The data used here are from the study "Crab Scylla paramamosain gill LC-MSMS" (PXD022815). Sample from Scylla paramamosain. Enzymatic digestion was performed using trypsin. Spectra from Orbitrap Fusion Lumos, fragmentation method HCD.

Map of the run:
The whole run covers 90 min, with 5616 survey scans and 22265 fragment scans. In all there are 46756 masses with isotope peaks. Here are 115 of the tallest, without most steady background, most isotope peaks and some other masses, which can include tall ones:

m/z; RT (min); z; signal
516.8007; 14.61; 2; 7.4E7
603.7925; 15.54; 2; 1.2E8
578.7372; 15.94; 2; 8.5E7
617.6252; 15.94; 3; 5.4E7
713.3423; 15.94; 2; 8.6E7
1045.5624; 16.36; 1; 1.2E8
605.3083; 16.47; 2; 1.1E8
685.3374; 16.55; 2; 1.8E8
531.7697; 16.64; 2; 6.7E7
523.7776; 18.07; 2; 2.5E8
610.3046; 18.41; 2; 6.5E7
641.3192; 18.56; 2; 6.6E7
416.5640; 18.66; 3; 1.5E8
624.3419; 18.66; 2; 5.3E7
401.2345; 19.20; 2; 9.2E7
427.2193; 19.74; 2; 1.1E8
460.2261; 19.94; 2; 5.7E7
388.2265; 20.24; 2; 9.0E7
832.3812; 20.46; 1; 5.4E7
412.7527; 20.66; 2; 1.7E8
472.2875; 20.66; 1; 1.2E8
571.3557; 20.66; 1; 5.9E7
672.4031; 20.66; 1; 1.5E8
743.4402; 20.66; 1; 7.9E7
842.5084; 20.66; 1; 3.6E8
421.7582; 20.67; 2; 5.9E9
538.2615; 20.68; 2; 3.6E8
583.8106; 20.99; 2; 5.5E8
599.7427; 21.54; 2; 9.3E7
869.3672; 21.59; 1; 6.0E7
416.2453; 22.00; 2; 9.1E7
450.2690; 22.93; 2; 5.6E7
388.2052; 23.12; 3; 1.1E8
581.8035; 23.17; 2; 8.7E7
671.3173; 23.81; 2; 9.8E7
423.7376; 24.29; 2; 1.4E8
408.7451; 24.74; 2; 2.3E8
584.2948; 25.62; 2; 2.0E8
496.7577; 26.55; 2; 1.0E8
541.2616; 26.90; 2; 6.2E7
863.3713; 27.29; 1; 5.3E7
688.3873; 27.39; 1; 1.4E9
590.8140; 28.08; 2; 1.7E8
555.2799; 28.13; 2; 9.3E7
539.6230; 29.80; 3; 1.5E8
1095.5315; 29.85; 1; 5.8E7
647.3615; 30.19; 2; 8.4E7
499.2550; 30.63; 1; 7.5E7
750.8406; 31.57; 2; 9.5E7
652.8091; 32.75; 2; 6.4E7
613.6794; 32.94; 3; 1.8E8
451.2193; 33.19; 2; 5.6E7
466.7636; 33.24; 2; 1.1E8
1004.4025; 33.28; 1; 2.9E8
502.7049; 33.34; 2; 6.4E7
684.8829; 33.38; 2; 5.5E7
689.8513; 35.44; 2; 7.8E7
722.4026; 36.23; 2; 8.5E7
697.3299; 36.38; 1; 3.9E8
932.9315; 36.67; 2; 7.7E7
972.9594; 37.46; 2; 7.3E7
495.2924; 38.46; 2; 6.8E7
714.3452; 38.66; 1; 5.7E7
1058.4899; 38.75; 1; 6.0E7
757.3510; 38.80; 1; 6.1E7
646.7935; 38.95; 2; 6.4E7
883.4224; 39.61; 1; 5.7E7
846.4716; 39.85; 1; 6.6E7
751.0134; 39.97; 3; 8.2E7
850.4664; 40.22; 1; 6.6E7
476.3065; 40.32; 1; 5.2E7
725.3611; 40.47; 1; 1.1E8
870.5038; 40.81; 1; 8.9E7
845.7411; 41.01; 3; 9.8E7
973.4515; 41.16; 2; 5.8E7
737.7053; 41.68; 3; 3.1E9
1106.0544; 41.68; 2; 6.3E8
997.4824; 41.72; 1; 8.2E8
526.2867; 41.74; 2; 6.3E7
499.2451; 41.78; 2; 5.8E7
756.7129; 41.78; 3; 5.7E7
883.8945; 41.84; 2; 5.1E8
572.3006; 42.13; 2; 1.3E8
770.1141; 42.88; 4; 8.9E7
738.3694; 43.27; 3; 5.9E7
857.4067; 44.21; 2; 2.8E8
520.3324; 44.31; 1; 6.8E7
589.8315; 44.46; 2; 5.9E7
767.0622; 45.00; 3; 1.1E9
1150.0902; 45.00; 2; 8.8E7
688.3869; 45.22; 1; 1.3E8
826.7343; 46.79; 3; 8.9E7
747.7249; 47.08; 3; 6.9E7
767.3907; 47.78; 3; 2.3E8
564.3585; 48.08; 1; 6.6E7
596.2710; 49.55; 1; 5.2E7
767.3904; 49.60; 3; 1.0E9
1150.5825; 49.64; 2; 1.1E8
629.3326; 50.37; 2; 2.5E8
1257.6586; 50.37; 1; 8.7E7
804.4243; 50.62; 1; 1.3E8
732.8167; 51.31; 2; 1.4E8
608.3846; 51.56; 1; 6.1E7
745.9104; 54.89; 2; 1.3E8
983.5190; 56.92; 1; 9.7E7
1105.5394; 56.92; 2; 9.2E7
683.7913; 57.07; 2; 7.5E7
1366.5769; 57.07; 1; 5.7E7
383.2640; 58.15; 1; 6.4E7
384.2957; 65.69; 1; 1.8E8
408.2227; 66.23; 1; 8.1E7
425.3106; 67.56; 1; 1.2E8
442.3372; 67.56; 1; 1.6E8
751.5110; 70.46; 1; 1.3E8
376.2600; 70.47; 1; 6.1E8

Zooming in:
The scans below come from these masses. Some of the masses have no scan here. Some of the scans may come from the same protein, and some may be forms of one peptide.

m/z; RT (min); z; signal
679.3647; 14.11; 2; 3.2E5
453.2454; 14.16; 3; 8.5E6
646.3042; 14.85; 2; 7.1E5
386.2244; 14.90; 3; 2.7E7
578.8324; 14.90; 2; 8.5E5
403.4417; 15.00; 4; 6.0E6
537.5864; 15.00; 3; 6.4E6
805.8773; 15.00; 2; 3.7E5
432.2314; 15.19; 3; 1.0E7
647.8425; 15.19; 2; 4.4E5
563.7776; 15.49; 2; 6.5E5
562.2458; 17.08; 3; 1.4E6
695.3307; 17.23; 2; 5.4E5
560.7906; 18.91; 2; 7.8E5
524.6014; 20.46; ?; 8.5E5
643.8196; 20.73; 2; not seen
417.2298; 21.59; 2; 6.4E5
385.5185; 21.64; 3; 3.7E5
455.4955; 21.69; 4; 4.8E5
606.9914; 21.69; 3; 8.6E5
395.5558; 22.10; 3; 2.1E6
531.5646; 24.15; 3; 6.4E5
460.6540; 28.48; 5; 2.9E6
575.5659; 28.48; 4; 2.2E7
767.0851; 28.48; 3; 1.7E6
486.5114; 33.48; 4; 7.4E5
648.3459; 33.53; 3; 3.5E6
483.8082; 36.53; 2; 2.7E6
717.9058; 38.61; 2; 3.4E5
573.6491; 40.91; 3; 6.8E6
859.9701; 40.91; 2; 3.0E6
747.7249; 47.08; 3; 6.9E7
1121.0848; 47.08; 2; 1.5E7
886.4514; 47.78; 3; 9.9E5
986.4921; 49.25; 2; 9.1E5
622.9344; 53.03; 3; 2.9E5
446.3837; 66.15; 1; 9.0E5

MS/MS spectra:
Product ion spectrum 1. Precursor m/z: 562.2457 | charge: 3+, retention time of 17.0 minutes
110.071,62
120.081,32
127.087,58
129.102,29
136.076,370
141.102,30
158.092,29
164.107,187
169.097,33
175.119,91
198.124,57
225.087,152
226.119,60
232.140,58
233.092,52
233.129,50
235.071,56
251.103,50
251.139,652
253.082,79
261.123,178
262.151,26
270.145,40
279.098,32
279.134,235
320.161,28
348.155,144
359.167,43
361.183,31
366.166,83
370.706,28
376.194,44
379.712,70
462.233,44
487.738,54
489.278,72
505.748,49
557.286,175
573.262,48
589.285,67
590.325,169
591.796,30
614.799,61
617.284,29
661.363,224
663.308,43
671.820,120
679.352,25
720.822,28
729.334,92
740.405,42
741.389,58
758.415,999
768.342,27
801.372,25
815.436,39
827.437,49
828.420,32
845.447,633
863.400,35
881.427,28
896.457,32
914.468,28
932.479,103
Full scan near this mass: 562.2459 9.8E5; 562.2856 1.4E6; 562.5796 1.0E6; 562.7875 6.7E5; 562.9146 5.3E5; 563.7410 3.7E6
Top candidate: YDNN(deam)GVRLDM(ox)EEGR
ID confidence: tentative
Competing matches: YDN(deam)NGVRLDM(ox)EEGR (doubtful)
Same sequence; the site is what is uncertain.
Ions assigned under the best match: 175.119 -> y1 +R, 232.140 -> y2 +G, 361.183 -> y3 +E, 589.285 -> y10²⁺, 279.098 -> b2 +YD, 158.092 -> y1-NH3, 573.262 -> y5-CH4SO, 801.372 -> y7-CH4SO, 557.286 -> y10-CH4SO²⁺, 251.103 -> a2, 136.076 -> immonium Y

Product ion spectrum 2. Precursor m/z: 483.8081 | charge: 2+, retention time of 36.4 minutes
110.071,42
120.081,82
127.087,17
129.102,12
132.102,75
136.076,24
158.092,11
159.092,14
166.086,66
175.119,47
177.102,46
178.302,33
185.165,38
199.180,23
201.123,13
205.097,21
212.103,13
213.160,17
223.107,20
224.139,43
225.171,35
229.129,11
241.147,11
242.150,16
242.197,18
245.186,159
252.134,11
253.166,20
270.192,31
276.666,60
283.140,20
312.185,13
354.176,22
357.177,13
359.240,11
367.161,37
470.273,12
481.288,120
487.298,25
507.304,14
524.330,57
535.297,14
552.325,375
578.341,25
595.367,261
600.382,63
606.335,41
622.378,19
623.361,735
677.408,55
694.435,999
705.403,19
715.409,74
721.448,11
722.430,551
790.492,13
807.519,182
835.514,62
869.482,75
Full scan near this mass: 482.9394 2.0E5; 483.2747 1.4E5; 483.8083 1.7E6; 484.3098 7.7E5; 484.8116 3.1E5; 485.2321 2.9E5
Top candidate: RIPNAAVLL
ID confidence: confident
Ions assigned: 132.102 -> y1 +L, 245.186 -> y2 +L, 270.192 -> b2 +RI, 481.288 -> b4 +PN, 241.147 -> b4²⁺, 552.325 -> b5 +A, 276.666 -> b5²⁺, 623.361 -> b6 +A, 312.185 -> b6²⁺, 722.430 -> b7 +V, 835.514 -> b8 +L, 253.166 -> b2-NH3, 535.297 -> b5-NH3, 606.335 -> b6-NH3, 705.403 -> b7-NH3, 242.197 -> a2, 524.330 -> a5, 595.367 -> a6, 694.435 -> a7, 807.519 -> a8, 185.165 -> int. VL-CO, 212.103 -> int. PN, 213.160 -> int. VL, 242.150 -> int. AAV, 283.140 -> int. PNA, 354.176 -> int. PNAA

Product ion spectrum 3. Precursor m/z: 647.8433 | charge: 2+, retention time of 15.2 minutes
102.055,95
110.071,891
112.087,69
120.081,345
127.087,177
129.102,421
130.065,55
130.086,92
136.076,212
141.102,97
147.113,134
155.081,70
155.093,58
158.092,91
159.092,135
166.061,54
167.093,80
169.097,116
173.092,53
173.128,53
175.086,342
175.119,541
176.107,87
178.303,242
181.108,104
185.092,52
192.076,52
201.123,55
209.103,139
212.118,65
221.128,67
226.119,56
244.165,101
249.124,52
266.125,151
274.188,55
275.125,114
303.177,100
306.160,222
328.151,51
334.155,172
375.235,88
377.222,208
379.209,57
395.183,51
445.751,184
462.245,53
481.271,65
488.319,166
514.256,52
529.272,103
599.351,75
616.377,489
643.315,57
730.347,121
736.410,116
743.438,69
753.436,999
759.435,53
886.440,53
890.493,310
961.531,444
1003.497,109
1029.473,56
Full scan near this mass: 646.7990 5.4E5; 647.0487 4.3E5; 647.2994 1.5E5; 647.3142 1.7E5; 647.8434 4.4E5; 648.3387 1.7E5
Top candidate: FWAHHQLTVR
ID confidence: confident
Ions assigned: 175.119 -> y1 +R, 274.188 -> y2 +V, 375.235 -> y3 +T, 488.319 -> y4 +L, 616.377 -> y5 +Q, 753.436 -> y6 +H, 377.222 -> y6²⁺, 890.493 -> y7 +H, 445.751 -> y7²⁺, 961.531 -> y8 +A, 481.271 -> y8²⁺, 334.155 -> b2 +FW, 158.092 -> y1-NH3, 599.351 -> y5-NH3, 736.410 -> y6-NH3, 395.183 -> b6-H2O²⁺, 1003.497 -> b8-H2O, 306.160 -> a2, 173.128 -> int. TV-CO, 181.108 -> int. AH-CO, 201.123 -> int. TV, 209.103 -> int. AH, 266.125 -> int. HQ, 275.125 -> int. HH, 379.209 -> int. HQL, 110.071 -> immonium H, 112.087 -> immonium R-NH3, 120.081 -> immonium F, 159.092 -> immonium W

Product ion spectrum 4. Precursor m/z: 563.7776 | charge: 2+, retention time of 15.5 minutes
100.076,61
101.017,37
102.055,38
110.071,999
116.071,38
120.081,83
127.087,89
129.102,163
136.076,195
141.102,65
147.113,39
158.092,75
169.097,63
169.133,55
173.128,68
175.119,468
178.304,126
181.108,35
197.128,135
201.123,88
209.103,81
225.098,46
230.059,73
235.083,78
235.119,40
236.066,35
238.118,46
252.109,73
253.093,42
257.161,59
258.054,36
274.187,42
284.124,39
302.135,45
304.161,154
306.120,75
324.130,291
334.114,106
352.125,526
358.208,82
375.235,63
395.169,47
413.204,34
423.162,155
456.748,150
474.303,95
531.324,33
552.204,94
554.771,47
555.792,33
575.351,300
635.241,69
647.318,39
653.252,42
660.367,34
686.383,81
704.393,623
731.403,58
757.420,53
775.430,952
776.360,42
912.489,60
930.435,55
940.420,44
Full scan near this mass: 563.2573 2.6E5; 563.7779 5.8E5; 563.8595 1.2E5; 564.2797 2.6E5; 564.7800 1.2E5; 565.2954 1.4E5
Top candidate: (fo)-ADHAETVTVR
ID confidence: fairly confident
Ions assigned: 175.119 -> y1 +R, 274.187 -> y2 +V, 375.235 -> y3 +T, 474.303 -> y4 +V, 575.351 -> y5 +T, 704.393 -> y6 +E, 775.430 -> y7 +A, 912.489 -> y8 +H, 456.748 -> y8²⁺, 352.125 -> b3 +(fo)-ADH, 423.162 -> b4 +A, 552.204 -> b5 +E, 653.252 -> b6 +T, 158.092 -> y1-NH3, 257.161 -> y2-NH3, 358.208 -> y3-NH3, 686.383 -> y6-H2O, 757.420 -> y7-H2O, 334.114 -> b3-H2O, 635.241 -> b6-H2O, 324.130 -> a3, 395.169 -> a4, 554.771 -> precursor-H2O²⁺, 173.128 -> int. TV-CO, 181.108 -> int. HA-CO, 201.123 -> int. TV, 209.103 -> int. HA, 225.098 -> int. DH-CO, 253.093 -> int. DH, 284.124 -> int. AET-H2O, 302.135 -> int. AET, 102.055 -> immonium E, 110.071 -> immonium H

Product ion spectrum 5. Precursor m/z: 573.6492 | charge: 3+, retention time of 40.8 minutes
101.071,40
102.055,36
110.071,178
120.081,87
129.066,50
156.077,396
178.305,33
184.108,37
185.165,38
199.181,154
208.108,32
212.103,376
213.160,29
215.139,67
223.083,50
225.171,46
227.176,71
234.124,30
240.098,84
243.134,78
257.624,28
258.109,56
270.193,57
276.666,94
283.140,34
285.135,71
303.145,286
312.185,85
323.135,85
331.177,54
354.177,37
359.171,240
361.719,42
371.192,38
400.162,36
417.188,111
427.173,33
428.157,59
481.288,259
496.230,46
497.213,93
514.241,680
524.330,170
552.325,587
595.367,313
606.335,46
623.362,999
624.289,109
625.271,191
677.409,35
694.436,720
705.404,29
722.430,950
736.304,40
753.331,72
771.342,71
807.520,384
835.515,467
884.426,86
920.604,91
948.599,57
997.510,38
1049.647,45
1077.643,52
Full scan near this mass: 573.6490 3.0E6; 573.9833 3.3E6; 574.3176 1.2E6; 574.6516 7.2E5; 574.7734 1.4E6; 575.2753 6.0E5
Compared with scan 2, this peptide measures about 752.32 Da heavier. The peaks in common include that scan's b2, b4, b5, b5²⁺, b6, b6²⁺, b7 and b8. Moved by the same mass: scan 2's y1 to 884.426 (y7 here), y2 to 997.510 (y8 here).
Top candidate: RIPNAAVLLEQPNFH
ID confidence: confident
Ions assigned: 156.077 -> y1 +H, 303.145 -> y2 +F, 417.188 -> y3 +N, 514.241 -> y4 +P, 257.624 -> y4²⁺, 771.342 -> y6 +EQ, 884.426 -> y7 +L, 997.510 -> y8 +L, 270.193 -> b2 +RI, 481.288 -> b4 +PN, 552.325 -> b5 +A, 276.666 -> b5²⁺, 623.362 -> b6 +A, 312.185 -> b6²⁺, 722.430 -> b7 +V, 361.719 -> b7²⁺, 835.515 -> b8 +L, 948.599 -> b9 +L, 1077.643 -> b10 +E, 285.135 -> y2-H2O, 400.162 -> y3-NH3, 496.230 -> y4-H2O, 497.213 -> y4-NH3, 625.271 -> y5-NH3, 753.331 -> y6-H2O, 606.335 -> b6-NH3, 705.404 -> b7-NH3, 524.330 -> a5, 595.367 -> a6, 694.436 -> a7, 807.520 -> a8, 920.604 -> a9, 1049.647 -> a10, 184.108 -> int. PN-CO, 185.165 -> int. VL-CO, 199.181 -> int. LL-CO, 212.103 -> int. PN, 213.160 -> int. VL, 215.139 -> int. LE-CO, 227.176 -> int. LL, 240.098 -> int. EQ-H2O, 243.134 -> int. LE, 258.109 -> int. EQ, 283.140 -> int. PNA, 354.177 -> int. PNAA, 359.171 -> int. PNF, 371.192 -> int. LEQ, 101.071 -> immonium Q, 102.055 -> immonium E, 110.071 -> immonium H, 120.081 -> immonium F

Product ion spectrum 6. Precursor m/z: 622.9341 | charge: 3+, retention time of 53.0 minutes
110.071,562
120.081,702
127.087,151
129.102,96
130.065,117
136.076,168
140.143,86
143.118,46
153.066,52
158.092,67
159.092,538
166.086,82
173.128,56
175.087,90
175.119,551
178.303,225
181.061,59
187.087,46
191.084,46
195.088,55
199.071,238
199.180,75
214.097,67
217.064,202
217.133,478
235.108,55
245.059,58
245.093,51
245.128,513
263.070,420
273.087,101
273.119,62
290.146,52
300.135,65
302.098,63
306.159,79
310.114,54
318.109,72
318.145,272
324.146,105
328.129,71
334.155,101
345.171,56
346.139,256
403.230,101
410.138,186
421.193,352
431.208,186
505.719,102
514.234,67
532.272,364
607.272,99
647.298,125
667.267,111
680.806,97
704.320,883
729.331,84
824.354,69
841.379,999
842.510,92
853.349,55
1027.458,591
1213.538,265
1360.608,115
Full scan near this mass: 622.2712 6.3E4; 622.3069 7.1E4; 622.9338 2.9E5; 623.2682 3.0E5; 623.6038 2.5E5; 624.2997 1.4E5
Top candidate: M(ox)DFPFWWHGDEIDR
ID confidence: confident
Ions assigned: 175.119 -> y1 +R, 290.146 -> y2 +D, 403.230 -> y3 +I, 532.272 -> y4 +E, 647.298 -> y5 +D, 704.320 -> y6 +G, 841.379 -> y7 +H, 421.193 -> y7²⁺, 1027.458 -> y8 +W, 514.234 -> y8²⁺, 1213.538 -> y9 +W, 607.272 -> y9²⁺, 1360.608 -> y10 +F, 680.806 -> y10²⁺, 729.331 -> y11²⁺ +P, 263.070 -> b2 +M(ox)D, 410.138 -> b3 +F, 158.092 -> y1-NH3, 273.119 -> y2-NH3, 824.354 -> y7-NH3, 505.719 -> y8-NH3²⁺, 199.071 -> b2-CH4SO, 245.059 -> b2-H2O, 346.139 -> b3-CH4SO, 195.088 -> int. HG, 217.133 -> int. FP-CO, 245.128 -> int. FP, 302.098 -> int. GDE, 306.159 -> int. FW-CO, 310.114 -> int. HGD, 324.146 -> int. WH, 334.155 -> int. FW, 431.208 -> int. PFW, 110.071 -> immonium H, 120.081 -> immonium F, 159.092 -> immonium W

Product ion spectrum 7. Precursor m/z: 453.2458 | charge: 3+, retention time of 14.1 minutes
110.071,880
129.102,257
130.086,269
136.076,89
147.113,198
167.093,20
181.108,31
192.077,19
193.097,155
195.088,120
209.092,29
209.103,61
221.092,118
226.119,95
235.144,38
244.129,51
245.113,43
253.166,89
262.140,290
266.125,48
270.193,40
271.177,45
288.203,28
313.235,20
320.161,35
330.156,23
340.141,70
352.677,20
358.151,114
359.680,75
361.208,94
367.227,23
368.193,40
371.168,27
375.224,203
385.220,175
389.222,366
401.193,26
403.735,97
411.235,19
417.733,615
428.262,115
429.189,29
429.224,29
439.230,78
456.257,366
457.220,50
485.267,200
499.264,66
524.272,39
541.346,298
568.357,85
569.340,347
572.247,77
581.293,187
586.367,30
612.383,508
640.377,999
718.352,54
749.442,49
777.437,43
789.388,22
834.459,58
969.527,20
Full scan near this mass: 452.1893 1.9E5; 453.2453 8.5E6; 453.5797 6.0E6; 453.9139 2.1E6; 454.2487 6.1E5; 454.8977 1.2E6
Top candidate: IRDAIAHGYVDK
ID confidence: confident
Ions assigned: 147.113 -> y1 +K, 262.140 -> y2 +D, 361.208 -> y3 +V, 181.108 -> y3²⁺, 524.272 -> y4 +Y, 581.293 -> y5 +G, 718.352 -> y6 +H, 359.680 -> y6²⁺, 789.388 -> y7 +A, 270.193 -> b2 +IR, 385.220 -> b3 +D, 456.257 -> b4 +A, 569.340 -> b5 +I, 640.377 -> b6 +A, 777.437 -> b7 +H, 389.222 -> b7²⁺, 834.459 -> b8 +G, 417.733 -> b8²⁺, 499.264 -> b9²⁺ +Y, 129.102 -> y1-H2O, 130.086 -> y1-NH3, 244.129 -> y2-H2O, 245.113 -> y2-NH3, 253.166 -> b2-NH3, 368.193 -> b3-NH3, 439.230 -> b4-NH3, 428.262 -> a4, 541.346 -> a5, 612.383 -> a6, 749.442 -> a7, 167.093 -> int. HG-CO, 193.097 -> int. GY-CO, 195.088 -> int. HG, 209.103 -> int. AH, 221.092 -> int. GY, 266.125 -> int. AHG, 320.161 -> int. GYV, 358.151 -> int. HGY, 429.189 -> int. AHGY, 457.220 -> int. HGYV, 110.071 -> immonium H, 136.076 -> immonium Y

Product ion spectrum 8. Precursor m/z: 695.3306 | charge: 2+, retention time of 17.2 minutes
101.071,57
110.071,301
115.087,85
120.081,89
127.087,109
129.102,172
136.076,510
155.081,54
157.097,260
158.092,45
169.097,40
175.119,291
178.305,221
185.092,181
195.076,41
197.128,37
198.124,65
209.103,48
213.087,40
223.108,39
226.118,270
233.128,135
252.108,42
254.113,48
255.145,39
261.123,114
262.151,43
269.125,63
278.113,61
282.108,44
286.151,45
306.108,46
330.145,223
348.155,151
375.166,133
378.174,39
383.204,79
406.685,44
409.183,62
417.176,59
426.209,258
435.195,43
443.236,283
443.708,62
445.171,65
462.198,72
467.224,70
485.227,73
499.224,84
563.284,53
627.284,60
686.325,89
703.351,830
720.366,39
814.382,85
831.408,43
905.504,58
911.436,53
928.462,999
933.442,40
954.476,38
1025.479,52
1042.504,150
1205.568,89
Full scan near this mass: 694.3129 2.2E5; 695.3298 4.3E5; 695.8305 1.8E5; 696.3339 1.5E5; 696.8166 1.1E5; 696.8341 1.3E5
Top candidate: SPYNPQPYPGNR
ID confidence: confident
Ions assigned: 175.119 -> y1 +R, 443.236 -> y4 +PGN, 703.351 -> y6 +PY, 831.408 -> y7 +Q, 928.462 -> y8 +P, 1042.504 -> y9 +N, 1205.568 -> y10 +Y, 185.092 -> b2 +SP, 348.155 -> b3 +Y, 462.198 -> b4 +N, 158.092 -> y1-NH3, 426.209 -> y4-NH3, 814.382 -> y7-NH3, 911.436 -> y8-NH3, 1025.479 -> y9-NH3, 330.145 -> b3-H2O, 445.171 -> b4-NH3, 157.097 -> a2, 686.325 -> precursor-H2O²⁺, 127.087 -> int. PG-CO, 155.081 -> int. PG, 198.124 -> int. PQ-CO, 226.118 -> int. PQ, 233.128 -> int. PY-CO, 261.123 -> int. PY, 269.125 -> int. PGN, 278.113 -> int. YN, 375.166 -> int. PYN, 101.071 -> immonium Q, 136.076 -> immonium Y

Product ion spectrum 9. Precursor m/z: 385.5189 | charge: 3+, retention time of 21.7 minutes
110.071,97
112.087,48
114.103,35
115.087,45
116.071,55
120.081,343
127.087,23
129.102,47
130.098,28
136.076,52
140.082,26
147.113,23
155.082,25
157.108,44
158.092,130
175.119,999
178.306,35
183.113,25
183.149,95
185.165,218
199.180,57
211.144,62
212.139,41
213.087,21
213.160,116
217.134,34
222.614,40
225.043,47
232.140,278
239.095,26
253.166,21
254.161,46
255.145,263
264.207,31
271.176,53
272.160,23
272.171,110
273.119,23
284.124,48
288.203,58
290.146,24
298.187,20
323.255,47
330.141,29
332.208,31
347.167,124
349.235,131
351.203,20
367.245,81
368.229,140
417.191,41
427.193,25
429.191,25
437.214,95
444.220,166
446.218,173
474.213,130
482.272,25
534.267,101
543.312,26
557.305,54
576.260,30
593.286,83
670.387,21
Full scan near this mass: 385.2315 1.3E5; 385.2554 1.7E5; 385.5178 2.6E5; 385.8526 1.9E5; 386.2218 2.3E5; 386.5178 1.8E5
Top candidate: RPM(diox)GFPFDR
ID confidence: fairly confident
Ions assigned: 175.119 -> y1 +R, 290.146 -> y2 +D, 437.214 -> y3 +F, 534.267 -> y4 +P, 254.161 -> b2 +RP, 417.191 -> b3 +M(diox), 474.213 -> b4 +G, 157.108 -> y1-H2O, 158.092 -> y1-NH3, 273.119 -> y2-NH3, 446.218 -> a4, 112.087 -> immonium R-NH3, 120.081 -> immonium F

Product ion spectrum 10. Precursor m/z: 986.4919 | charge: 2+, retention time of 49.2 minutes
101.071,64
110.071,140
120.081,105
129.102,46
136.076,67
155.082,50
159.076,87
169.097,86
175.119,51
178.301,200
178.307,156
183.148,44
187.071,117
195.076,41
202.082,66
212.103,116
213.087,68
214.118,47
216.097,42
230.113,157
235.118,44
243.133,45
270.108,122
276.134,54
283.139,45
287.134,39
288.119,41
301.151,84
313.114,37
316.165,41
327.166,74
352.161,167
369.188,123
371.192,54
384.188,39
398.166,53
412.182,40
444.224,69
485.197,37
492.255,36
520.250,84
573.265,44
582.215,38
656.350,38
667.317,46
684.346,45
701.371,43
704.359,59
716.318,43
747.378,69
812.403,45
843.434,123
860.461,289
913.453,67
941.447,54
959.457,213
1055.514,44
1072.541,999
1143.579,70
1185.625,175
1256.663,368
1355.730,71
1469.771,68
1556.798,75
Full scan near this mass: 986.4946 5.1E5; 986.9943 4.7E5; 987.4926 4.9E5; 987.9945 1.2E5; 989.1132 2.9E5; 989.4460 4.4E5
Top candidate: DATQSNVAIPDRPAFQEL
ID confidence: confident
Ions assigned: 704.359 -> y6, 860.461 -> y7 +R, 1072.541 -> y9 +PD, 1185.625 -> y10 +I, 1256.663 -> y11 +A, 1355.730 -> y12 +V, 1469.771 -> y13 +N, 1556.798 -> y14 +S, 187.071 -> b2 +DA, 288.119 -> b3 +T, 716.318 -> b7, 243.133 -> y2-H2O, 371.192 -> y3-H2O, 843.434 -> y7-NH3, 1055.514 -> y9-NH3, 270.108 -> b3-H2O, 398.166 -> b4-H2O, 485.197 -> b5-H2O, 159.076 -> a2, 169.097 -> int. PA, 202.082 -> int. SN, 212.103 -> int. TQ-H2O, 213.087 -> int. PD, 214.118 -> int. NV, 216.097 -> int. QS, 230.113 -> int. TQ, 276.134 -> int. FQ, 283.139 -> int. ATQ-H2O, 301.151 -> int. ATQ, 316.165 -> int. PAF, 369.188 -> int. PDR, 444.224 -> int. PAFQ, 573.265 -> int. PAFQE, 684.346 -> int. PDRPAF, 101.071 -> immonium Q, 120.081 -> immonium F

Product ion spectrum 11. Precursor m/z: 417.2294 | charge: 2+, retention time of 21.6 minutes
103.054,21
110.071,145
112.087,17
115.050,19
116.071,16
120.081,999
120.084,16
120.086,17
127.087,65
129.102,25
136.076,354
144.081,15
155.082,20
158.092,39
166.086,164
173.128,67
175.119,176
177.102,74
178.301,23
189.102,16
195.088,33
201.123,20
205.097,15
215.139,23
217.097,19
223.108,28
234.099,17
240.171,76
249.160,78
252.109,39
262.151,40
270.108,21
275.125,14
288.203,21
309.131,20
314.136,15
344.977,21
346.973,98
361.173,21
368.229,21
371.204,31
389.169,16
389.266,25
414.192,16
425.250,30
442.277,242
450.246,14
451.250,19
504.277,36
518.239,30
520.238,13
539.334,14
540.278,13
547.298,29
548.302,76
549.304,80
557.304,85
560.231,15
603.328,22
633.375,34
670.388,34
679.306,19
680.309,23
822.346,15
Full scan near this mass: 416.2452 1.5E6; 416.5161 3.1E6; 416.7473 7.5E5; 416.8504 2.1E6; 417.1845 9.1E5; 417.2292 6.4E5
Top candidate: YLDGPLR
ID confidence: fairly confident
Ions assigned: 175.119 -> y1 +R, 288.203 -> y2 +L, 442.277 -> y4 +GP, 557.304 -> y5 +D, 670.388 -> y6 +L, 158.092 -> y1-NH3, 368.229 -> y3-NH3, 425.250 -> y4-NH3, 540.278 -> y5-NH3, 249.160 -> a2, 270.108 -> int. DGP, 112.087 -> immonium R-NH3, 136.076 -> immonium Y

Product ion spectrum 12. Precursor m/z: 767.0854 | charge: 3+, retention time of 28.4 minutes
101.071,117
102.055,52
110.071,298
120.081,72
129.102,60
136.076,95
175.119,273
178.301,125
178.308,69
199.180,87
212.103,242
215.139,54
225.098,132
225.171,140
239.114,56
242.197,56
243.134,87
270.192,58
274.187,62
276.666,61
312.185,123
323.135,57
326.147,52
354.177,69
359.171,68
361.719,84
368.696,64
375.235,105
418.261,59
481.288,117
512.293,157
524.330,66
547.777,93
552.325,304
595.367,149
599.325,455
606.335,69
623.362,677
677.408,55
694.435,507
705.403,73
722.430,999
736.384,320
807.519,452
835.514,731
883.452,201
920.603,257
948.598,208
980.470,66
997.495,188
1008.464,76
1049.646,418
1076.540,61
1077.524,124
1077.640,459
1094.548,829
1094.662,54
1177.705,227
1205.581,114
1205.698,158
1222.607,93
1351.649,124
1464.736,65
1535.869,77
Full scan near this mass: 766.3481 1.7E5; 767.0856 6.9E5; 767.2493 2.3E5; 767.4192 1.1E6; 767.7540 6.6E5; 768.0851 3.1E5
Relative to scan 5, this peptide measures about 580.31 Da heavier. Recurring here: scan 5's b5²⁺, b6, b6²⁺, b7, b7²⁺, b8, b9 and b10. Shifted by that mass, divided by the ion's charge: scan 5's y1 to 736.384 (y6 here), y2 to 883.452 (y7 here), y3 to 997.495 (y8 here), y4 to 1094.548 (y9 here), y4²⁺ to 547.777 (y9²⁺ here).
Top candidate: RIPNAAVLLEQPNFHSHTVR
ID confidence: confident
Ions assigned: 175.119 -> y1 +R, 274.187 -> y2 +V, 375.235 -> y3 +T, 512.293 -> y4 +H, 599.325 -> y5 +S, 736.384 -> y6 +H, 368.696 -> y6²⁺, 883.452 -> y7 +F, 997.495 -> y8 +N, 1094.548 -> y9 +P, 547.777 -> y9²⁺, 1222.607 -> y10 +Q, 1351.649 -> y11 +E, 1464.736 -> y12 +L, 270.192 -> b2 +RI, 481.288 -> b4 +PN, 552.325 -> b5 +A, 276.666 -> b5²⁺, 623.362 -> b6 +A, 312.185 -> b6²⁺, 722.430 -> b7 +V, 361.719 -> b7²⁺, 835.514 -> b8 +L, 418.261 -> b8²⁺, 948.598 -> b9 +L, 1077.640 -> b10 +E, 1205.698 -> b11 +Q, 980.470 -> y8-NH3, 1076.540 -> y9-H2O, 1077.524 -> y9-NH3, 1205.581 -> y10-NH3, 606.335 -> b6-NH3, 705.403 -> b7-NH3, 242.197 -> a2, 524.330 -> a5, 595.367 -> a6, 694.435 -> a7, 807.519 -> a8, 920.603 -> a9, 1049.646 -> a10, 1177.705 -> a11, 212.103 -> int. PN, 215.139 -> int. LE-CO, 225.098 -> int. HS, 239.114 -> int. HT, 243.134 -> int. LE, 326.147 -> int. SHT, 354.177 -> int. PNAA, 359.171 -> int. PNF, 101.071 -> immonium Q, 102.055 -> immonium E, 110.071 -> immonium H, 120.081 -> immonium F

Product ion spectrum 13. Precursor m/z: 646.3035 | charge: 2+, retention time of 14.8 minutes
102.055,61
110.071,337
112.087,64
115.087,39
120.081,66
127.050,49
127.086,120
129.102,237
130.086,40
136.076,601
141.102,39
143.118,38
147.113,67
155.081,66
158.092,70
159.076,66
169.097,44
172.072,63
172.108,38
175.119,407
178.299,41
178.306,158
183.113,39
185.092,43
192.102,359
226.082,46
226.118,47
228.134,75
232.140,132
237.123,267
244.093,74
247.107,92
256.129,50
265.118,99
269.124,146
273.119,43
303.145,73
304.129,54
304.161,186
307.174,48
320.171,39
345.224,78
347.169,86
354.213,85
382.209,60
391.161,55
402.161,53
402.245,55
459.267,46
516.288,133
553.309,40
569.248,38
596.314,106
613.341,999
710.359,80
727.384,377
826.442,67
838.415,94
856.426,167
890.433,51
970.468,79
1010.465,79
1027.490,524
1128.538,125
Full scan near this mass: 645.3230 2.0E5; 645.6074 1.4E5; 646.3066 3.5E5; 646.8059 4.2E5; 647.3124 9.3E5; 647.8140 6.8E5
Top candidate: YTGNENPGNIGR
ID confidence: confident
Ions assigned: 175.119 -> y1 +R, 232.140 -> y2 +G, 345.224 -> y3 +I, 459.267 -> y4 +N, 516.288 -> y5 +G, 613.341 -> y6 +P, 307.174 -> y6²⁺, 727.384 -> y7 +N, 856.426 -> y8 +E, 970.468 -> y9 +N, 1027.490 -> y10 +G, 1128.538 -> y11 +T, 265.118 -> b2 +YT, 158.092 -> y1-NH3, 596.314 -> y6-NH3, 710.359 -> y7-NH3, 838.415 -> y8-H2O, 1010.465 -> y10-NH3, 247.107 -> b2-H2O, 304.129 -> b3-H2O, 237.123 -> a2, 127.086 -> int. PG-CO, 155.081 -> int. PG, 159.076 -> int. TG, 172.072 -> int. GN, 226.082 -> int. NE-H2O, 228.134 -> int. NI, 244.093 -> int. NE, 269.124 -> int. NPG, 273.119 -> int. TGN, 382.209 -> int. PGNI, 402.161 -> int. TGNE, 102.055 -> immonium E, 112.087 -> immonium R-NH3, 136.076 -> immonium Y

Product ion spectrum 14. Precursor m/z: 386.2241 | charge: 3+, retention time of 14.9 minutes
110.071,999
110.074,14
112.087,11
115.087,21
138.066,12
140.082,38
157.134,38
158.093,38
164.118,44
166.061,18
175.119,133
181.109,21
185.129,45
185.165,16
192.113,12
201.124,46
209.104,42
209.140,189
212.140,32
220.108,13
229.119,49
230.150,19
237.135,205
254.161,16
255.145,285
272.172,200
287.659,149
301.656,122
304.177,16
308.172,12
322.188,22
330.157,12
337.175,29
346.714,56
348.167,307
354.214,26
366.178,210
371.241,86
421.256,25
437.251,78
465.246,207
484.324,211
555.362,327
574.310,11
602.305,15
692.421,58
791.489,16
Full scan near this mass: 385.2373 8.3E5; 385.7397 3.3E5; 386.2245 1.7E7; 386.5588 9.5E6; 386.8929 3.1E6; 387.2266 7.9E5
Top candidate: HVEVHALVPR
ID confidence: confident
Ions assigned: 175.119 -> y1 +R, 272.172 -> y2 +P, 371.241 -> y3 +V, 484.324 -> y4 +L, 555.362 -> y5 +A, 692.421 -> y6 +H, 346.714 -> y6²⁺, 791.489 -> y7 +V, 237.135 -> b2 +HV, 366.178 -> b3 +E, 465.246 -> b4 +V, 602.305 -> b5 +H, 301.656 -> b5²⁺, 337.175 -> b6²⁺ +A, 158.093 -> y1-NH3, 254.161 -> y2-H2O, 255.145 -> y2-NH3, 354.214 -> y3-NH3, 348.167 -> b3-H2O, 209.140 -> a2, 437.251 -> a4, 574.310 -> a5, 157.134 -> int. AL-CO, 181.109 -> int. HA-CO, 185.129 -> int. AL, 201.124 -> int. VE-CO, 209.104 -> int. HA, 229.119 -> int. VE, 308.172 -> int. VHA, 322.188 -> int. HAL, 421.256 -> int. VHAL, 110.071 -> immonium H, 112.087 -> immonium R-NH3

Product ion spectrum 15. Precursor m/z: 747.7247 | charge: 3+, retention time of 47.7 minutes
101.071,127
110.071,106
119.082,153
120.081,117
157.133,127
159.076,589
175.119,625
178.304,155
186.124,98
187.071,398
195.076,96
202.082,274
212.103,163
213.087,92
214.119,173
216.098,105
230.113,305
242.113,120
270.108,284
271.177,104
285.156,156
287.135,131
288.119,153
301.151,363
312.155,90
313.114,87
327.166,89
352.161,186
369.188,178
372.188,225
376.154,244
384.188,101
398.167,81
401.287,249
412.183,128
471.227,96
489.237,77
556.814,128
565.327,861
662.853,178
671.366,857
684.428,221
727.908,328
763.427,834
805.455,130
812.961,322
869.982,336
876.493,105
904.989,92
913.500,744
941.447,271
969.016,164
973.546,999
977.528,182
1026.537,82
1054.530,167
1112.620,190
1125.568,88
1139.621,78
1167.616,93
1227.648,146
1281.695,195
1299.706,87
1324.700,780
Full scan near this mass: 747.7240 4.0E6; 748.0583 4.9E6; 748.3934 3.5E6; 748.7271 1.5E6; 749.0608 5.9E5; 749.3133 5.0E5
Compared with scan 10, this peptide measures about 269.18 Da heavier. Recurring here: scan 10's b2 and b3. Shifted by that mass: scan 10's y6 to 973.546 (y8 here).
Top candidate: DATQSNVAIPDRPAFQELIR
ID confidence: confident
Ions assigned: 175.119 -> y1 +R, 401.287 -> y3 +LI, 805.455 -> y6 +FQE, 876.493 -> y7 +A, 973.546 -> y8 +P, 565.327 -> y9²⁺ +R, 671.366 -> y11²⁺ +PD, 727.908 -> y12²⁺ +I, 763.427 -> y13²⁺ +A, 812.961 -> y14²⁺ +V, 869.982 -> y15²⁺ +N, 913.500 -> y16²⁺ +S, 977.528 -> y17²⁺ +Q, 187.071 -> b2 +DA, 288.119 -> b3 +T, 271.177 -> y2-NH3, 1112.620 -> y9-NH3, 556.814 -> y9-NH3²⁺, 1227.648 -> y10-NH3, 1324.700 -> y11-NH3, 662.853 -> y11-NH3²⁺, 904.989 -> y16-NH3²⁺, 969.016 -> y17-NH3²⁺, 270.108 -> b3-H2O, 398.167 -> b4-H2O, 159.076 -> a2, 186.124 -> int. NV-CO, 202.082 -> int. SN, 212.103 -> int. TQ-H2O, 213.087 -> int. PD, 214.119 -> int. NV, 216.098 -> int. QS, 230.113 -> int. TQ, 285.156 -> int. NVA, 301.151 -> int. ATQ, 369.188 -> int. PDR, 372.188 -> int. SNVA, 101.071 -> immonium Q, 120.081 -> immonium F

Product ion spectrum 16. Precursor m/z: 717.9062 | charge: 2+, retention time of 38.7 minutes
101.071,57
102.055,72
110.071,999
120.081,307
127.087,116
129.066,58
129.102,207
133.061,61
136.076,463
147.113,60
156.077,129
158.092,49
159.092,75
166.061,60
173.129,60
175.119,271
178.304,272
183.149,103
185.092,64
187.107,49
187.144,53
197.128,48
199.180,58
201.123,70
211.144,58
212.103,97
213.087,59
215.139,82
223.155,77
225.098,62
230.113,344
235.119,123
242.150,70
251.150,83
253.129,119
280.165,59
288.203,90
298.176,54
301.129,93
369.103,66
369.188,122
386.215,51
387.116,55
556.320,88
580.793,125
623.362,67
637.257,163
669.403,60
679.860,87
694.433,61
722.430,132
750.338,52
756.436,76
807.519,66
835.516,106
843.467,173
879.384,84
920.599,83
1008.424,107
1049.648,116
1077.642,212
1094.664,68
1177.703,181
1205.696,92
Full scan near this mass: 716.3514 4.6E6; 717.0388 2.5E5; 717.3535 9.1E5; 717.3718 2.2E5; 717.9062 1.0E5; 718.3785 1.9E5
Against scan 5, the neutral mass is about 284.13 Da lighter. Shared peaks include that scan's b6, b7, b8 and b10. Moved by the same mass: that scan's y3 to 133.061 (y1 here), y4 to 230.113 (y2 here).
Top candidate: RIPNAAVLLEQPN
ID confidence: fairly confident
Ions assigned: 133.061 -> y1 +N, 230.113 -> y2 +P, 623.362 -> b6, 722.430 -> b7 +V, 835.516 -> b8 +L, 1077.642 -> b10 +LE, 1205.696 -> b11 +Q, 212.103 -> y2-H2O, 213.087 -> y2-NH3, 694.433 -> a7, 807.519 -> a8, 1049.648 -> a10, 1177.703 -> a11, 101.071 -> immonium Q, 102.055 -> immonium E

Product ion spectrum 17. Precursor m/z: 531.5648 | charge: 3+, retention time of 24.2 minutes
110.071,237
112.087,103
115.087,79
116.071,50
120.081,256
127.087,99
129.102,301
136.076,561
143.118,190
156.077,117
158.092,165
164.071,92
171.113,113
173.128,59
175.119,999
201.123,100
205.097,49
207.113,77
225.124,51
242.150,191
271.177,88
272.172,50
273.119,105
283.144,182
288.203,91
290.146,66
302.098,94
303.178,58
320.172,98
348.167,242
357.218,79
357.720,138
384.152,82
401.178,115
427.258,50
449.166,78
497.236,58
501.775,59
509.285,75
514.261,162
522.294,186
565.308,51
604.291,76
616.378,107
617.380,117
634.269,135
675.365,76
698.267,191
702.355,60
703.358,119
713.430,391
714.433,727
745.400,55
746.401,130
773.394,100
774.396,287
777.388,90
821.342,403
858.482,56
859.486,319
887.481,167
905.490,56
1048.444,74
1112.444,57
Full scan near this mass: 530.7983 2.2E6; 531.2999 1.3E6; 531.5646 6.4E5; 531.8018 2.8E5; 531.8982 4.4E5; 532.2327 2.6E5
Top candidate: VAYFGEDIGM(ox)NSHH
ID confidence: tentative
Ions assigned: 156.077 -> y1 +H, 698.267 -> y6, 1112.444 -> y10, 171.113 -> b2 +VA, 634.269 -> y6-CH4SO, 1048.444 -> y10-CH4SO, 143.118 -> a2, 110.071 -> immonium H, 120.081 -> immonium F, 136.076 -> immonium Y

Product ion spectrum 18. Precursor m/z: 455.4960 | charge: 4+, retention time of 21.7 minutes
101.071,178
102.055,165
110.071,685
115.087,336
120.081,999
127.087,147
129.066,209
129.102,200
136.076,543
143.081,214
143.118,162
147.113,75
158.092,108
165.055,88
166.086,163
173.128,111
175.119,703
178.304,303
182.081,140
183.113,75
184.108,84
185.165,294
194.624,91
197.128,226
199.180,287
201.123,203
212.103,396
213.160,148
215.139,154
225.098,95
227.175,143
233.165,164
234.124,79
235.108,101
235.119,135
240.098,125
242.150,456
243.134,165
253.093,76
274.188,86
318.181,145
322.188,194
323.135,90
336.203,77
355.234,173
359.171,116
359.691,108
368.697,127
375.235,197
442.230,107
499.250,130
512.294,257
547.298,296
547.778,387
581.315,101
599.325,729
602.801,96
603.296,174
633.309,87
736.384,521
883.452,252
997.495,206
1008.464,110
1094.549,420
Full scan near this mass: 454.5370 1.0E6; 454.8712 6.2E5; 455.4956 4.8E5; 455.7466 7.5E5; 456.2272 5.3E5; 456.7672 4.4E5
Compared with scan 12, the neutral mass is about 480.28 Da lighter. The peaks in common include that scan's y4, y5, y6, y6²⁺, y7, y8, y9 and y9²⁺. Moved by the same mass: scan 12's b6 to 143.081 (b2 here), b7 to 242.150 (b3 here), b8 to 355.234 (b4 here).
Top candidate: AAVLLEQPNFHSHTVR
ID confidence: confident
Ions assigned: 175.119 -> y1 +R, 274.188 -> y2 +V, 375.235 -> y3 +T, 512.294 -> y4 +H, 599.325 -> y5 +S, 736.384 -> y6 +H, 368.697 -> y6²⁺, 883.452 -> y7 +F, 442.230 -> y7²⁺, 997.495 -> y8 +N, 499.250 -> y8²⁺, 1094.549 -> y9 +P, 547.778 -> y9²⁺, 143.081 -> b2 +AA, 242.150 -> b3 +V, 355.234 -> b4 +L, 158.092 -> y1-NH3, 581.315 -> y5-H2O, 359.691 -> y6-H2O²⁺, 602.801 -> y10-H2O²⁺, 603.296 -> y10-NH3²⁺, 115.087 -> a2, 173.128 -> int. TV-CO, 183.113 -> int. TV-H2O, 184.108 -> int. PN-CO, 185.165 -> int. VL-CO, 199.180 -> int. LL-CO, 201.123 -> int. TV, 212.103 -> int. PN, 213.160 -> int. VL, 215.139 -> int. LE-CO, 225.098 -> int. HS, 227.175 -> int. LL, 243.134 -> int. LE, 359.171 -> int. PNF, 101.071 -> immonium Q, 102.055 -> immonium E, 110.071 -> immonium H, 120.081 -> immonium F

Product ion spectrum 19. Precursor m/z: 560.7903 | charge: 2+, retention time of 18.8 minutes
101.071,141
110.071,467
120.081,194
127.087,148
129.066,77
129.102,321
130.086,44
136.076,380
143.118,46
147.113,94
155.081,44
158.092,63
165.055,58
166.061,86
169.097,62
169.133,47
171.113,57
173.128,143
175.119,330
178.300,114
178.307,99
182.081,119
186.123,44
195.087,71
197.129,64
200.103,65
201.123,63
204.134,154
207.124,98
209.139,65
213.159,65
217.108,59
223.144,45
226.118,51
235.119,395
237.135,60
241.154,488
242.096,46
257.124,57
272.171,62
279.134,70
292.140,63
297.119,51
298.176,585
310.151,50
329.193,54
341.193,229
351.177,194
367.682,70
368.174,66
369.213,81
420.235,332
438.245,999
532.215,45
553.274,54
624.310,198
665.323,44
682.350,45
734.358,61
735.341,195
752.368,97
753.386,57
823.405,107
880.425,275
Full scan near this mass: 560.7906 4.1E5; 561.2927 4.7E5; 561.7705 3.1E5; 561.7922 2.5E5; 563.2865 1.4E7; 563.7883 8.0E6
Top candidate: (fo)-VLGAQADPHGK
ID confidence: fairly confident
Ions assigned: 147.113 -> y1 +K, 204.134 -> y2 +G, 341.193 -> y3 +H, 438.245 -> y4 +P, 553.274 -> y5 +D, 624.310 -> y6 +A, 752.368 -> y7 +Q, 823.405 -> y8 +A, 880.425 -> y9 +G, 241.154 -> b2 +(fo)-VL, 298.176 -> b3 +G, 369.213 -> b4 +A, 129.102 -> y1-H2O, 130.086 -> y1-NH3, 186.123 -> y2-H2O, 420.235 -> y4-H2O, 734.358 -> y7-H2O, 735.341 -> y7-NH3, 367.682 -> y7-H2O²⁺, 368.174 -> y7-NH3²⁺, 223.144 -> b2-H2O, 665.323 -> b7-H2O, 213.159 -> a2, 129.066 -> int. GA, 143.118 -> int. LG-CO, 171.113 -> int. LG, 195.087 -> int. HG, 200.103 -> int. AQ, 207.124 -> int. PH-CO, 235.119 -> int. PH, 257.124 -> int. GAQ, 292.140 -> int. PHG, 101.071 -> immonium Q, 110.071 -> immonium H

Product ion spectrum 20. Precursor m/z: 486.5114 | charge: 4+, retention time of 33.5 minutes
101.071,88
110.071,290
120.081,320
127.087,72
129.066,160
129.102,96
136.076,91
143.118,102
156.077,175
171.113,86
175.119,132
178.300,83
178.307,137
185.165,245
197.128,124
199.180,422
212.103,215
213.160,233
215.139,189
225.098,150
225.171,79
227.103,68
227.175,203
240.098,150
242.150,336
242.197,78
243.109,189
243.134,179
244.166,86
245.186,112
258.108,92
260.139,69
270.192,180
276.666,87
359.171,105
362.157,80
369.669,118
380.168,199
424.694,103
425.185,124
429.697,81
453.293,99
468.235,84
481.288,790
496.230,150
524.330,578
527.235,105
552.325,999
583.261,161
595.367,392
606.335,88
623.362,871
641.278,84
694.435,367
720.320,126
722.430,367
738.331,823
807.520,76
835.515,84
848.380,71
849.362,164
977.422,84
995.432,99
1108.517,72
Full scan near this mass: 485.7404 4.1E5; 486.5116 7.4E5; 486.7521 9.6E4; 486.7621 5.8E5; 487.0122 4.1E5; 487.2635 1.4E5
Against scan 5, this peptide measures about 224.09 Da heavier. The peaks in common include scan 5's b2, b4, b5, b5²⁺, b6, b7, b8 and y1. Moved by the same mass, divided by the ion's charge: that scan's y2 to 527.235 (y4 here), y3 to 641.278 (y5 here), y4 to 738.331 (y6 here), y4²⁺ to 369.669 (y6²⁺ here), y6 to 995.432 (y8 here).
Top candidate: RIPNAAVLLEQPNFHSH
ID confidence: confident
Ions assigned: 156.077 -> y1 +H, 243.109 -> y2 +S, 380.168 -> y3 +H, 527.235 -> y4 +F, 641.278 -> y5 +N, 738.331 -> y6 +P, 369.669 -> y6²⁺, 995.432 -> y8 +EQ, 1108.517 -> y9 +L, 270.192 -> b2 +RI, 481.288 -> b4 +PN, 552.325 -> b5 +A, 276.666 -> b5²⁺, 623.362 -> b6 +A, 722.430 -> b7 +V, 835.515 -> b8 +L, 225.098 -> y2-H2O, 362.157 -> y3-H2O, 720.320 -> y6-H2O, 848.380 -> y7-H2O, 849.362 -> y7-NH3, 424.694 -> y7-H2O²⁺, 425.185 -> y7-NH3²⁺, 977.422 -> y8-H2O, 127.087 -> b2-NH3²⁺, 175.119 -> b3-H2O²⁺, 606.335 -> b6-NH3, 242.197 -> a2, 453.293 -> a4, 524.330 -> a5, 595.367 -> a6, 694.435 -> a7, 807.520 -> a8, 143.118 -> int. AV-CO, 171.113 -> int. AV, 185.165 -> int. VL-CO, 199.180 -> int. LL-CO, 212.103 -> int. PN, 213.160 -> int. VL, 215.139 -> int. LE-CO, 227.175 -> int. LL, 240.098 -> int. EQ-H2O, 242.150 -> int. AAV, 243.134 -> int. LE, 258.108 -> int. EQ, 359.171 -> int. PNF, 496.230 -> int. PNFH, 583.261 -> int. PNFHS, 101.071 -> immonium Q, 110.071 -> immonium H, 120.081 -> immonium F

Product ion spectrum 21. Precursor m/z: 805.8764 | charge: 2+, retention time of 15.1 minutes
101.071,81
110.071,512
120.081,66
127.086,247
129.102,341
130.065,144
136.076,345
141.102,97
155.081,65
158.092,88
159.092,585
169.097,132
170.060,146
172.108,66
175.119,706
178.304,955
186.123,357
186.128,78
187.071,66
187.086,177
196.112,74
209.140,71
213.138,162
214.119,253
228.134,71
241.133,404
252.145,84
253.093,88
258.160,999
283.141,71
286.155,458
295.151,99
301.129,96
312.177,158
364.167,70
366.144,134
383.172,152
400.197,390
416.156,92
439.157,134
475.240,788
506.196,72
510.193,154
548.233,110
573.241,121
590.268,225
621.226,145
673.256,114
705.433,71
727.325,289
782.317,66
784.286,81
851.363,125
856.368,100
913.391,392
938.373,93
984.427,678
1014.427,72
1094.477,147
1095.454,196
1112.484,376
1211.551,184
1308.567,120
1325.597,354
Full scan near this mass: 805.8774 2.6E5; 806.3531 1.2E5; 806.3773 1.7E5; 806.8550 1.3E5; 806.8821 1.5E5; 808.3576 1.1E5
Top candidate: WVNVQAGEHDYHR
ID confidence: confident
Ions assigned: 175.119 -> y1 +R, 312.177 -> y2 +H, 475.240 -> y3 +Y, 590.268 -> y4 +D, 727.325 -> y5 +H, 856.368 -> y6 +E, 913.391 -> y7 +G, 984.427 -> y8 +A, 1112.484 -> y9 +Q, 1211.551 -> y10 +V, 1325.597 -> y11 +N, 286.155 -> b2 +WV, 400.197 -> b3 +N, 158.092 -> y1-NH3, 295.151 -> y2-NH3, 573.241 -> y4-NH3, 1094.477 -> y9-H2O, 1095.454 -> y9-NH3, 548.233 -> y9-NH3²⁺, 1308.567 -> y11-NH3, 383.172 -> b3-NH3, 258.160 -> a2, 186.123 -> int. VN-CO, 187.071 -> int. GE, 214.119 -> int. VN, 228.134 -> int. VQ, 253.093 -> int. HD, 301.129 -> int. YH, 416.156 -> int. HDY, 439.157 -> int. GEHD, 101.071 -> immonium Q, 110.071 -> immonium H, 136.076 -> immonium Y, 159.092 -> immonium W

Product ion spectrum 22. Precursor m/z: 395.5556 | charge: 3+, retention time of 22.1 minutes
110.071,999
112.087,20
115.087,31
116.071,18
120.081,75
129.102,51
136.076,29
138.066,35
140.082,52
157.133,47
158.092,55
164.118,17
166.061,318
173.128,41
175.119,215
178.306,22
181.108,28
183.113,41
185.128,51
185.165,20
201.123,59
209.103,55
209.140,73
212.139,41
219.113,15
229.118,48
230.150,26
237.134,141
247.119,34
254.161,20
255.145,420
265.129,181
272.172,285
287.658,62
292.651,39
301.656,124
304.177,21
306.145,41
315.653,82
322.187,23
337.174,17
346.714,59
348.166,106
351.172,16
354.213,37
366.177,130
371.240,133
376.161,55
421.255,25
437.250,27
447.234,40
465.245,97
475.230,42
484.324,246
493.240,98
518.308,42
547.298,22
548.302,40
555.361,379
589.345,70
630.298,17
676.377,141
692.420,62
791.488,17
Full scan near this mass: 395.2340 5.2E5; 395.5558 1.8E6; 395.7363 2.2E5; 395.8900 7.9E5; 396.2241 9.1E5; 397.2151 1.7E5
Against scan 14, this peptide measures about 27.99 Da heavier. Shared peaks include that scan's y1, y2, y3, y4, y5, y6, y6²⁺ and y7. Moved by the same mass, divided by the ion's charge: scan 14's b2 to 265.129, b4 to 493.240, b5 to 630.298, b5²⁺ to 315.653, b6²⁺ to 351.172.
Top candidate: (fo)-HVEVHALVPR
ID confidence: leaning
Ions assigned: 175.119 -> y1 +R, 272.172 -> y2 +P, 371.240 -> y3 +V, 484.324 -> y4 +L, 555.361 -> y5 +A, 692.420 -> y6 +H, 346.714 -> y6²⁺, 791.488 -> y7 +V, 166.061 -> b1 +(fo)-H, 265.129 -> b2 +V, 493.240 -> b4 +EV, 630.298 -> b5 +H, 315.653 -> b5²⁺, 351.172 -> b6²⁺ +A, 158.092 -> y1-NH3, 254.161 -> y2-H2O, 255.145 -> y2-NH3, 354.213 -> y3-NH3, 247.119 -> b2-H2O, 376.161 -> b3-H2O, 475.230 -> b4-H2O, 138.066 -> a1, 237.134 -> a2, 366.177 -> a3, 465.245 -> a4, 157.133 -> int. AL-CO, 181.108 -> int. HA-CO, 185.128 -> int. AL, 201.123 -> int. VE-CO, 209.103 -> int. HA, 229.118 -> int. VE, 322.187 -> int. HAL, 421.255 -> int. VHAL, 110.071 -> immonium H, 112.087 -> immonium R-NH3

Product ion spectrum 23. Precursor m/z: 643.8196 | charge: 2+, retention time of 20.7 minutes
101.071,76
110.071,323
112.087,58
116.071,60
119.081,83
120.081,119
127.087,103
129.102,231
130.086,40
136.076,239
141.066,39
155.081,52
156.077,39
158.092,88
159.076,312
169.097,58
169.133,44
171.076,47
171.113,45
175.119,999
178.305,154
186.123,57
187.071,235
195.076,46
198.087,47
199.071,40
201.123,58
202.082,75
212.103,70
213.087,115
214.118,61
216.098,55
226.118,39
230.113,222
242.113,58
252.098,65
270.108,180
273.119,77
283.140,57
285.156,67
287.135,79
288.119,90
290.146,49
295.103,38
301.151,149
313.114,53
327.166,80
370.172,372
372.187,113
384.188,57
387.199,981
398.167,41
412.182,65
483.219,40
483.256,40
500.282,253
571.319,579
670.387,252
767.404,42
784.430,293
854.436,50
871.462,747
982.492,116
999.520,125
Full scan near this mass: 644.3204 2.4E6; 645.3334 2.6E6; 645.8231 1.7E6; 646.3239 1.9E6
Against scan 10, the neutral mass is about 685.34 Da lighter. Shared peaks include scan 10's b2 and b3. Shifted by that mass: scan 10's y7 to 175.119 (y1 here), y9 to 387.199 (y3 here), y10 to 500.282 (y4 here), y11 to 571.319 (y5 here), y12 to 670.387 (y6 here).
Top candidate: DATQSNVAIPDR
ID confidence: confident
Ions assigned: 175.119 -> y1 +R, 290.146 -> y2 +D, 387.199 -> y3 +P, 500.282 -> y4 +I, 571.319 -> y5 +A, 670.387 -> y6 +V, 784.430 -> y7 +N, 871.462 -> y8 +S, 999.520 -> y9 +Q, 187.071 -> b2 +DA, 288.119 -> b3 +T, 158.092 -> y1-NH3, 273.119 -> y2-NH3, 370.172 -> y3-NH3, 483.256 -> y4-NH3, 767.404 -> y7-NH3, 854.436 -> y8-NH3, 982.492 -> y9-NH3, 270.108 -> b3-H2O, 398.167 -> b4-H2O, 159.076 -> a2, 171.113 -> int. VA, 186.123 -> int. NV-CO, 198.087 -> int. QS-H2O, 202.082 -> int. SN, 212.103 -> int. TQ-H2O, 213.087 -> int. PD, 214.118 -> int. NV, 216.098 -> int. QS, 230.113 -> int. TQ, 283.140 -> int. ATQ-H2O, 285.156 -> int. NVA, 301.151 -> int. ATQ, 372.187 -> int. SNVA, 101.071 -> immonium Q, 112.087 -> immonium R-NH3

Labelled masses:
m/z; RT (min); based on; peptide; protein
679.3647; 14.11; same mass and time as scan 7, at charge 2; IRDAIAHGYVDK; Tyrosinase copper-binding domain-containing protein (A0AAW0UDF1)
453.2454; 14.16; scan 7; IRDAIAHGYVDK; Tyrosinase copper-binding domain-containing protein (A0AAW0UDF1)
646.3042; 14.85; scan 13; YTGNENPGNIGR; Cubilin (A0AAW0URK2)
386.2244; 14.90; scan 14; HVEVHALVPR; Tyrosinase copper-binding domain-containing protein (A0AAW0UDF1)
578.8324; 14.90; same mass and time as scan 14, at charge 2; HVEVHALVPR; Tyrosinase copper-binding domain-containing protein (A0AAW0UDF1)
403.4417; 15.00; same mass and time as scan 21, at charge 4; WVNVQAGEHDYHR; Tyrosinase copper-binding domain-containing protein (A0AAW0UDF1)
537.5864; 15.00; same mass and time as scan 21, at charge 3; WVNVQAGEHDYHR; Tyrosinase copper-binding domain-containing protein (A0AAW0UDF1)
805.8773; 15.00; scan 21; WVNVQAGEHDYHR; Tyrosinase copper-binding domain-containing protein (A0AAW0UDF1)
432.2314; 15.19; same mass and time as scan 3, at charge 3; FWAHHQLTVR; Tyrosinase copper-binding domain-containing protein (A0AAW0UDF1)
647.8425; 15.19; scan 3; FWAHHQLTVR; Tyrosinase copper-binding domain-containing protein (A0AAW0UDF1)
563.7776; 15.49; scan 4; (fo)-ADHAETVTVR; Tyrosinase copper-binding domain-containing protein (A0AAW0UDF1)
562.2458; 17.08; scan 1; YDNN(deam)GVRLDM(ox)EEGR (only a guess); Tyrosinase copper-binding domain-containing protein (A0AAW0UDF1), if the peptide is right
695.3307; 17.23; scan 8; SPYNPQPYPGNR; Cubilin (A0AAW0URK2)
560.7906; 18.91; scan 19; (fo)-VLGAQADPHGK; Tyrosinase copper-binding domain-containing protein (A0AAW0UDF1)
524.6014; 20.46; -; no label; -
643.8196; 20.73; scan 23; DATQSNVAIPDR; Tyrosinase copper-binding domain-containing protein (A0AAW0UDF1)
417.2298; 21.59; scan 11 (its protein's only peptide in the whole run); YLDGPLR; Ragulator complex protein LAMTOR2 homolog (A0AAW0UTC8) (rests on one peptide)
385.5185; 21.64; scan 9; RPM(diox)GFPFDR; Tyrosinase copper-binding domain-containing protein (A0AAW0UDF1)
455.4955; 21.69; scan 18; AAVLLEQPNFHSHTVR; Tyrosinase copper-binding domain-containing protein (A0AAW0UDF1)
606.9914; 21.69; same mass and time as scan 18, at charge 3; AAVLLEQPNFHSHTVR; Tyrosinase copper-binding domain-containing protein (A0AAW0UDF1)
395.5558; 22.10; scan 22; (fo)-HVEVHALVPR (uncertain); Tyrosinase copper-binding domain-containing protein (A0AAW0UDF1), if the peptide is right
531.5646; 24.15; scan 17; VAYFGEDIGM(ox)NSHH (only a guess); Tyrosinase copper-binding domain-containing protein (A0AAW0UDF1), if the peptide is right
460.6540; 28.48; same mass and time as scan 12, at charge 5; RIPNAAVLLEQPNFHSHTVR; Tyrosinase copper-binding domain-containing protein (A0AAW0UDF1)
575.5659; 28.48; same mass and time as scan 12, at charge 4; RIPNAAVLLEQPNFHSHTVR; Tyrosinase copper-binding domain-containing protein (A0AAW0UDF1)
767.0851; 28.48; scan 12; RIPNAAVLLEQPNFHSHTVR; Tyrosinase copper-binding domain-containing protein (A0AAW0UDF1)
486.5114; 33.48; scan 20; RIPNAAVLLEQPNFHSH; Tyrosinase copper-binding domain-containing protein (A0AAW0UDF1)
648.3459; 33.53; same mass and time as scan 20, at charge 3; RIPNAAVLLEQPNFHSH; Tyrosinase copper-binding domain-containing protein (A0AAW0UDF1)
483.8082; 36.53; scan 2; RIPNAAVLL; Tyrosinase copper-binding domain-containing protein (A0AAW0UDF1)
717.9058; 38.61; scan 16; RIPNAAVLLEQPN; Tyrosinase copper-binding domain-containing protein (A0AAW0UDF1)
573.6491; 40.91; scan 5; RIPNAAVLLEQPNFH; Tyrosinase copper-binding domain-containing protein (A0AAW0UDF1)
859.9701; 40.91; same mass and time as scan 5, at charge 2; RIPNAAVLLEQPNFH; Tyrosinase copper-binding domain-containing protein (A0AAW0UDF1)
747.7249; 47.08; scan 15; DATQSNVAIPDRPAFQELIR; Tyrosinase copper-binding domain-containing protein (A0AAW0UDF1)
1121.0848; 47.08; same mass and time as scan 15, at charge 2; DATQSNVAIPDRPAFQELIR; Tyrosinase copper-binding domain-containing protein (A0AAW0UDF1)
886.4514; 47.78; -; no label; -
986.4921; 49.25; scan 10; DATQSNVAIPDRPAFQEL; Tyrosinase copper-binding domain-containing protein (A0AAW0UDF1)
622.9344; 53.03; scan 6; M(ox)DFPFWWHGDEIDR; Tyrosinase copper-binding domain-containing protein (A0AAW0UDF1)
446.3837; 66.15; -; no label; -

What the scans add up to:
- Scans 2, 3, 4, 5, 6, 7, 9, 10, 12, 14, 15, 16, 18, 19, 20, 21 and 23: 17 peptides of Tyrosinase copper-binding domain-containing protein (O3P69_004988, A0AAW0UDF1). These scans cover residues 215-228, 234-243, 309-320, 363-373, 457-466, 480-489, 519-551 and 629-657 of its 834 residues. Scans 1, 17 and 22 may belong here too.
- Scans 8 and 13: 2 peptides of Cubilin (O3P69_001286, A0AAW0URK2). These scans cover residues 1588-1599 and 3526-3537 of its 4429 residues.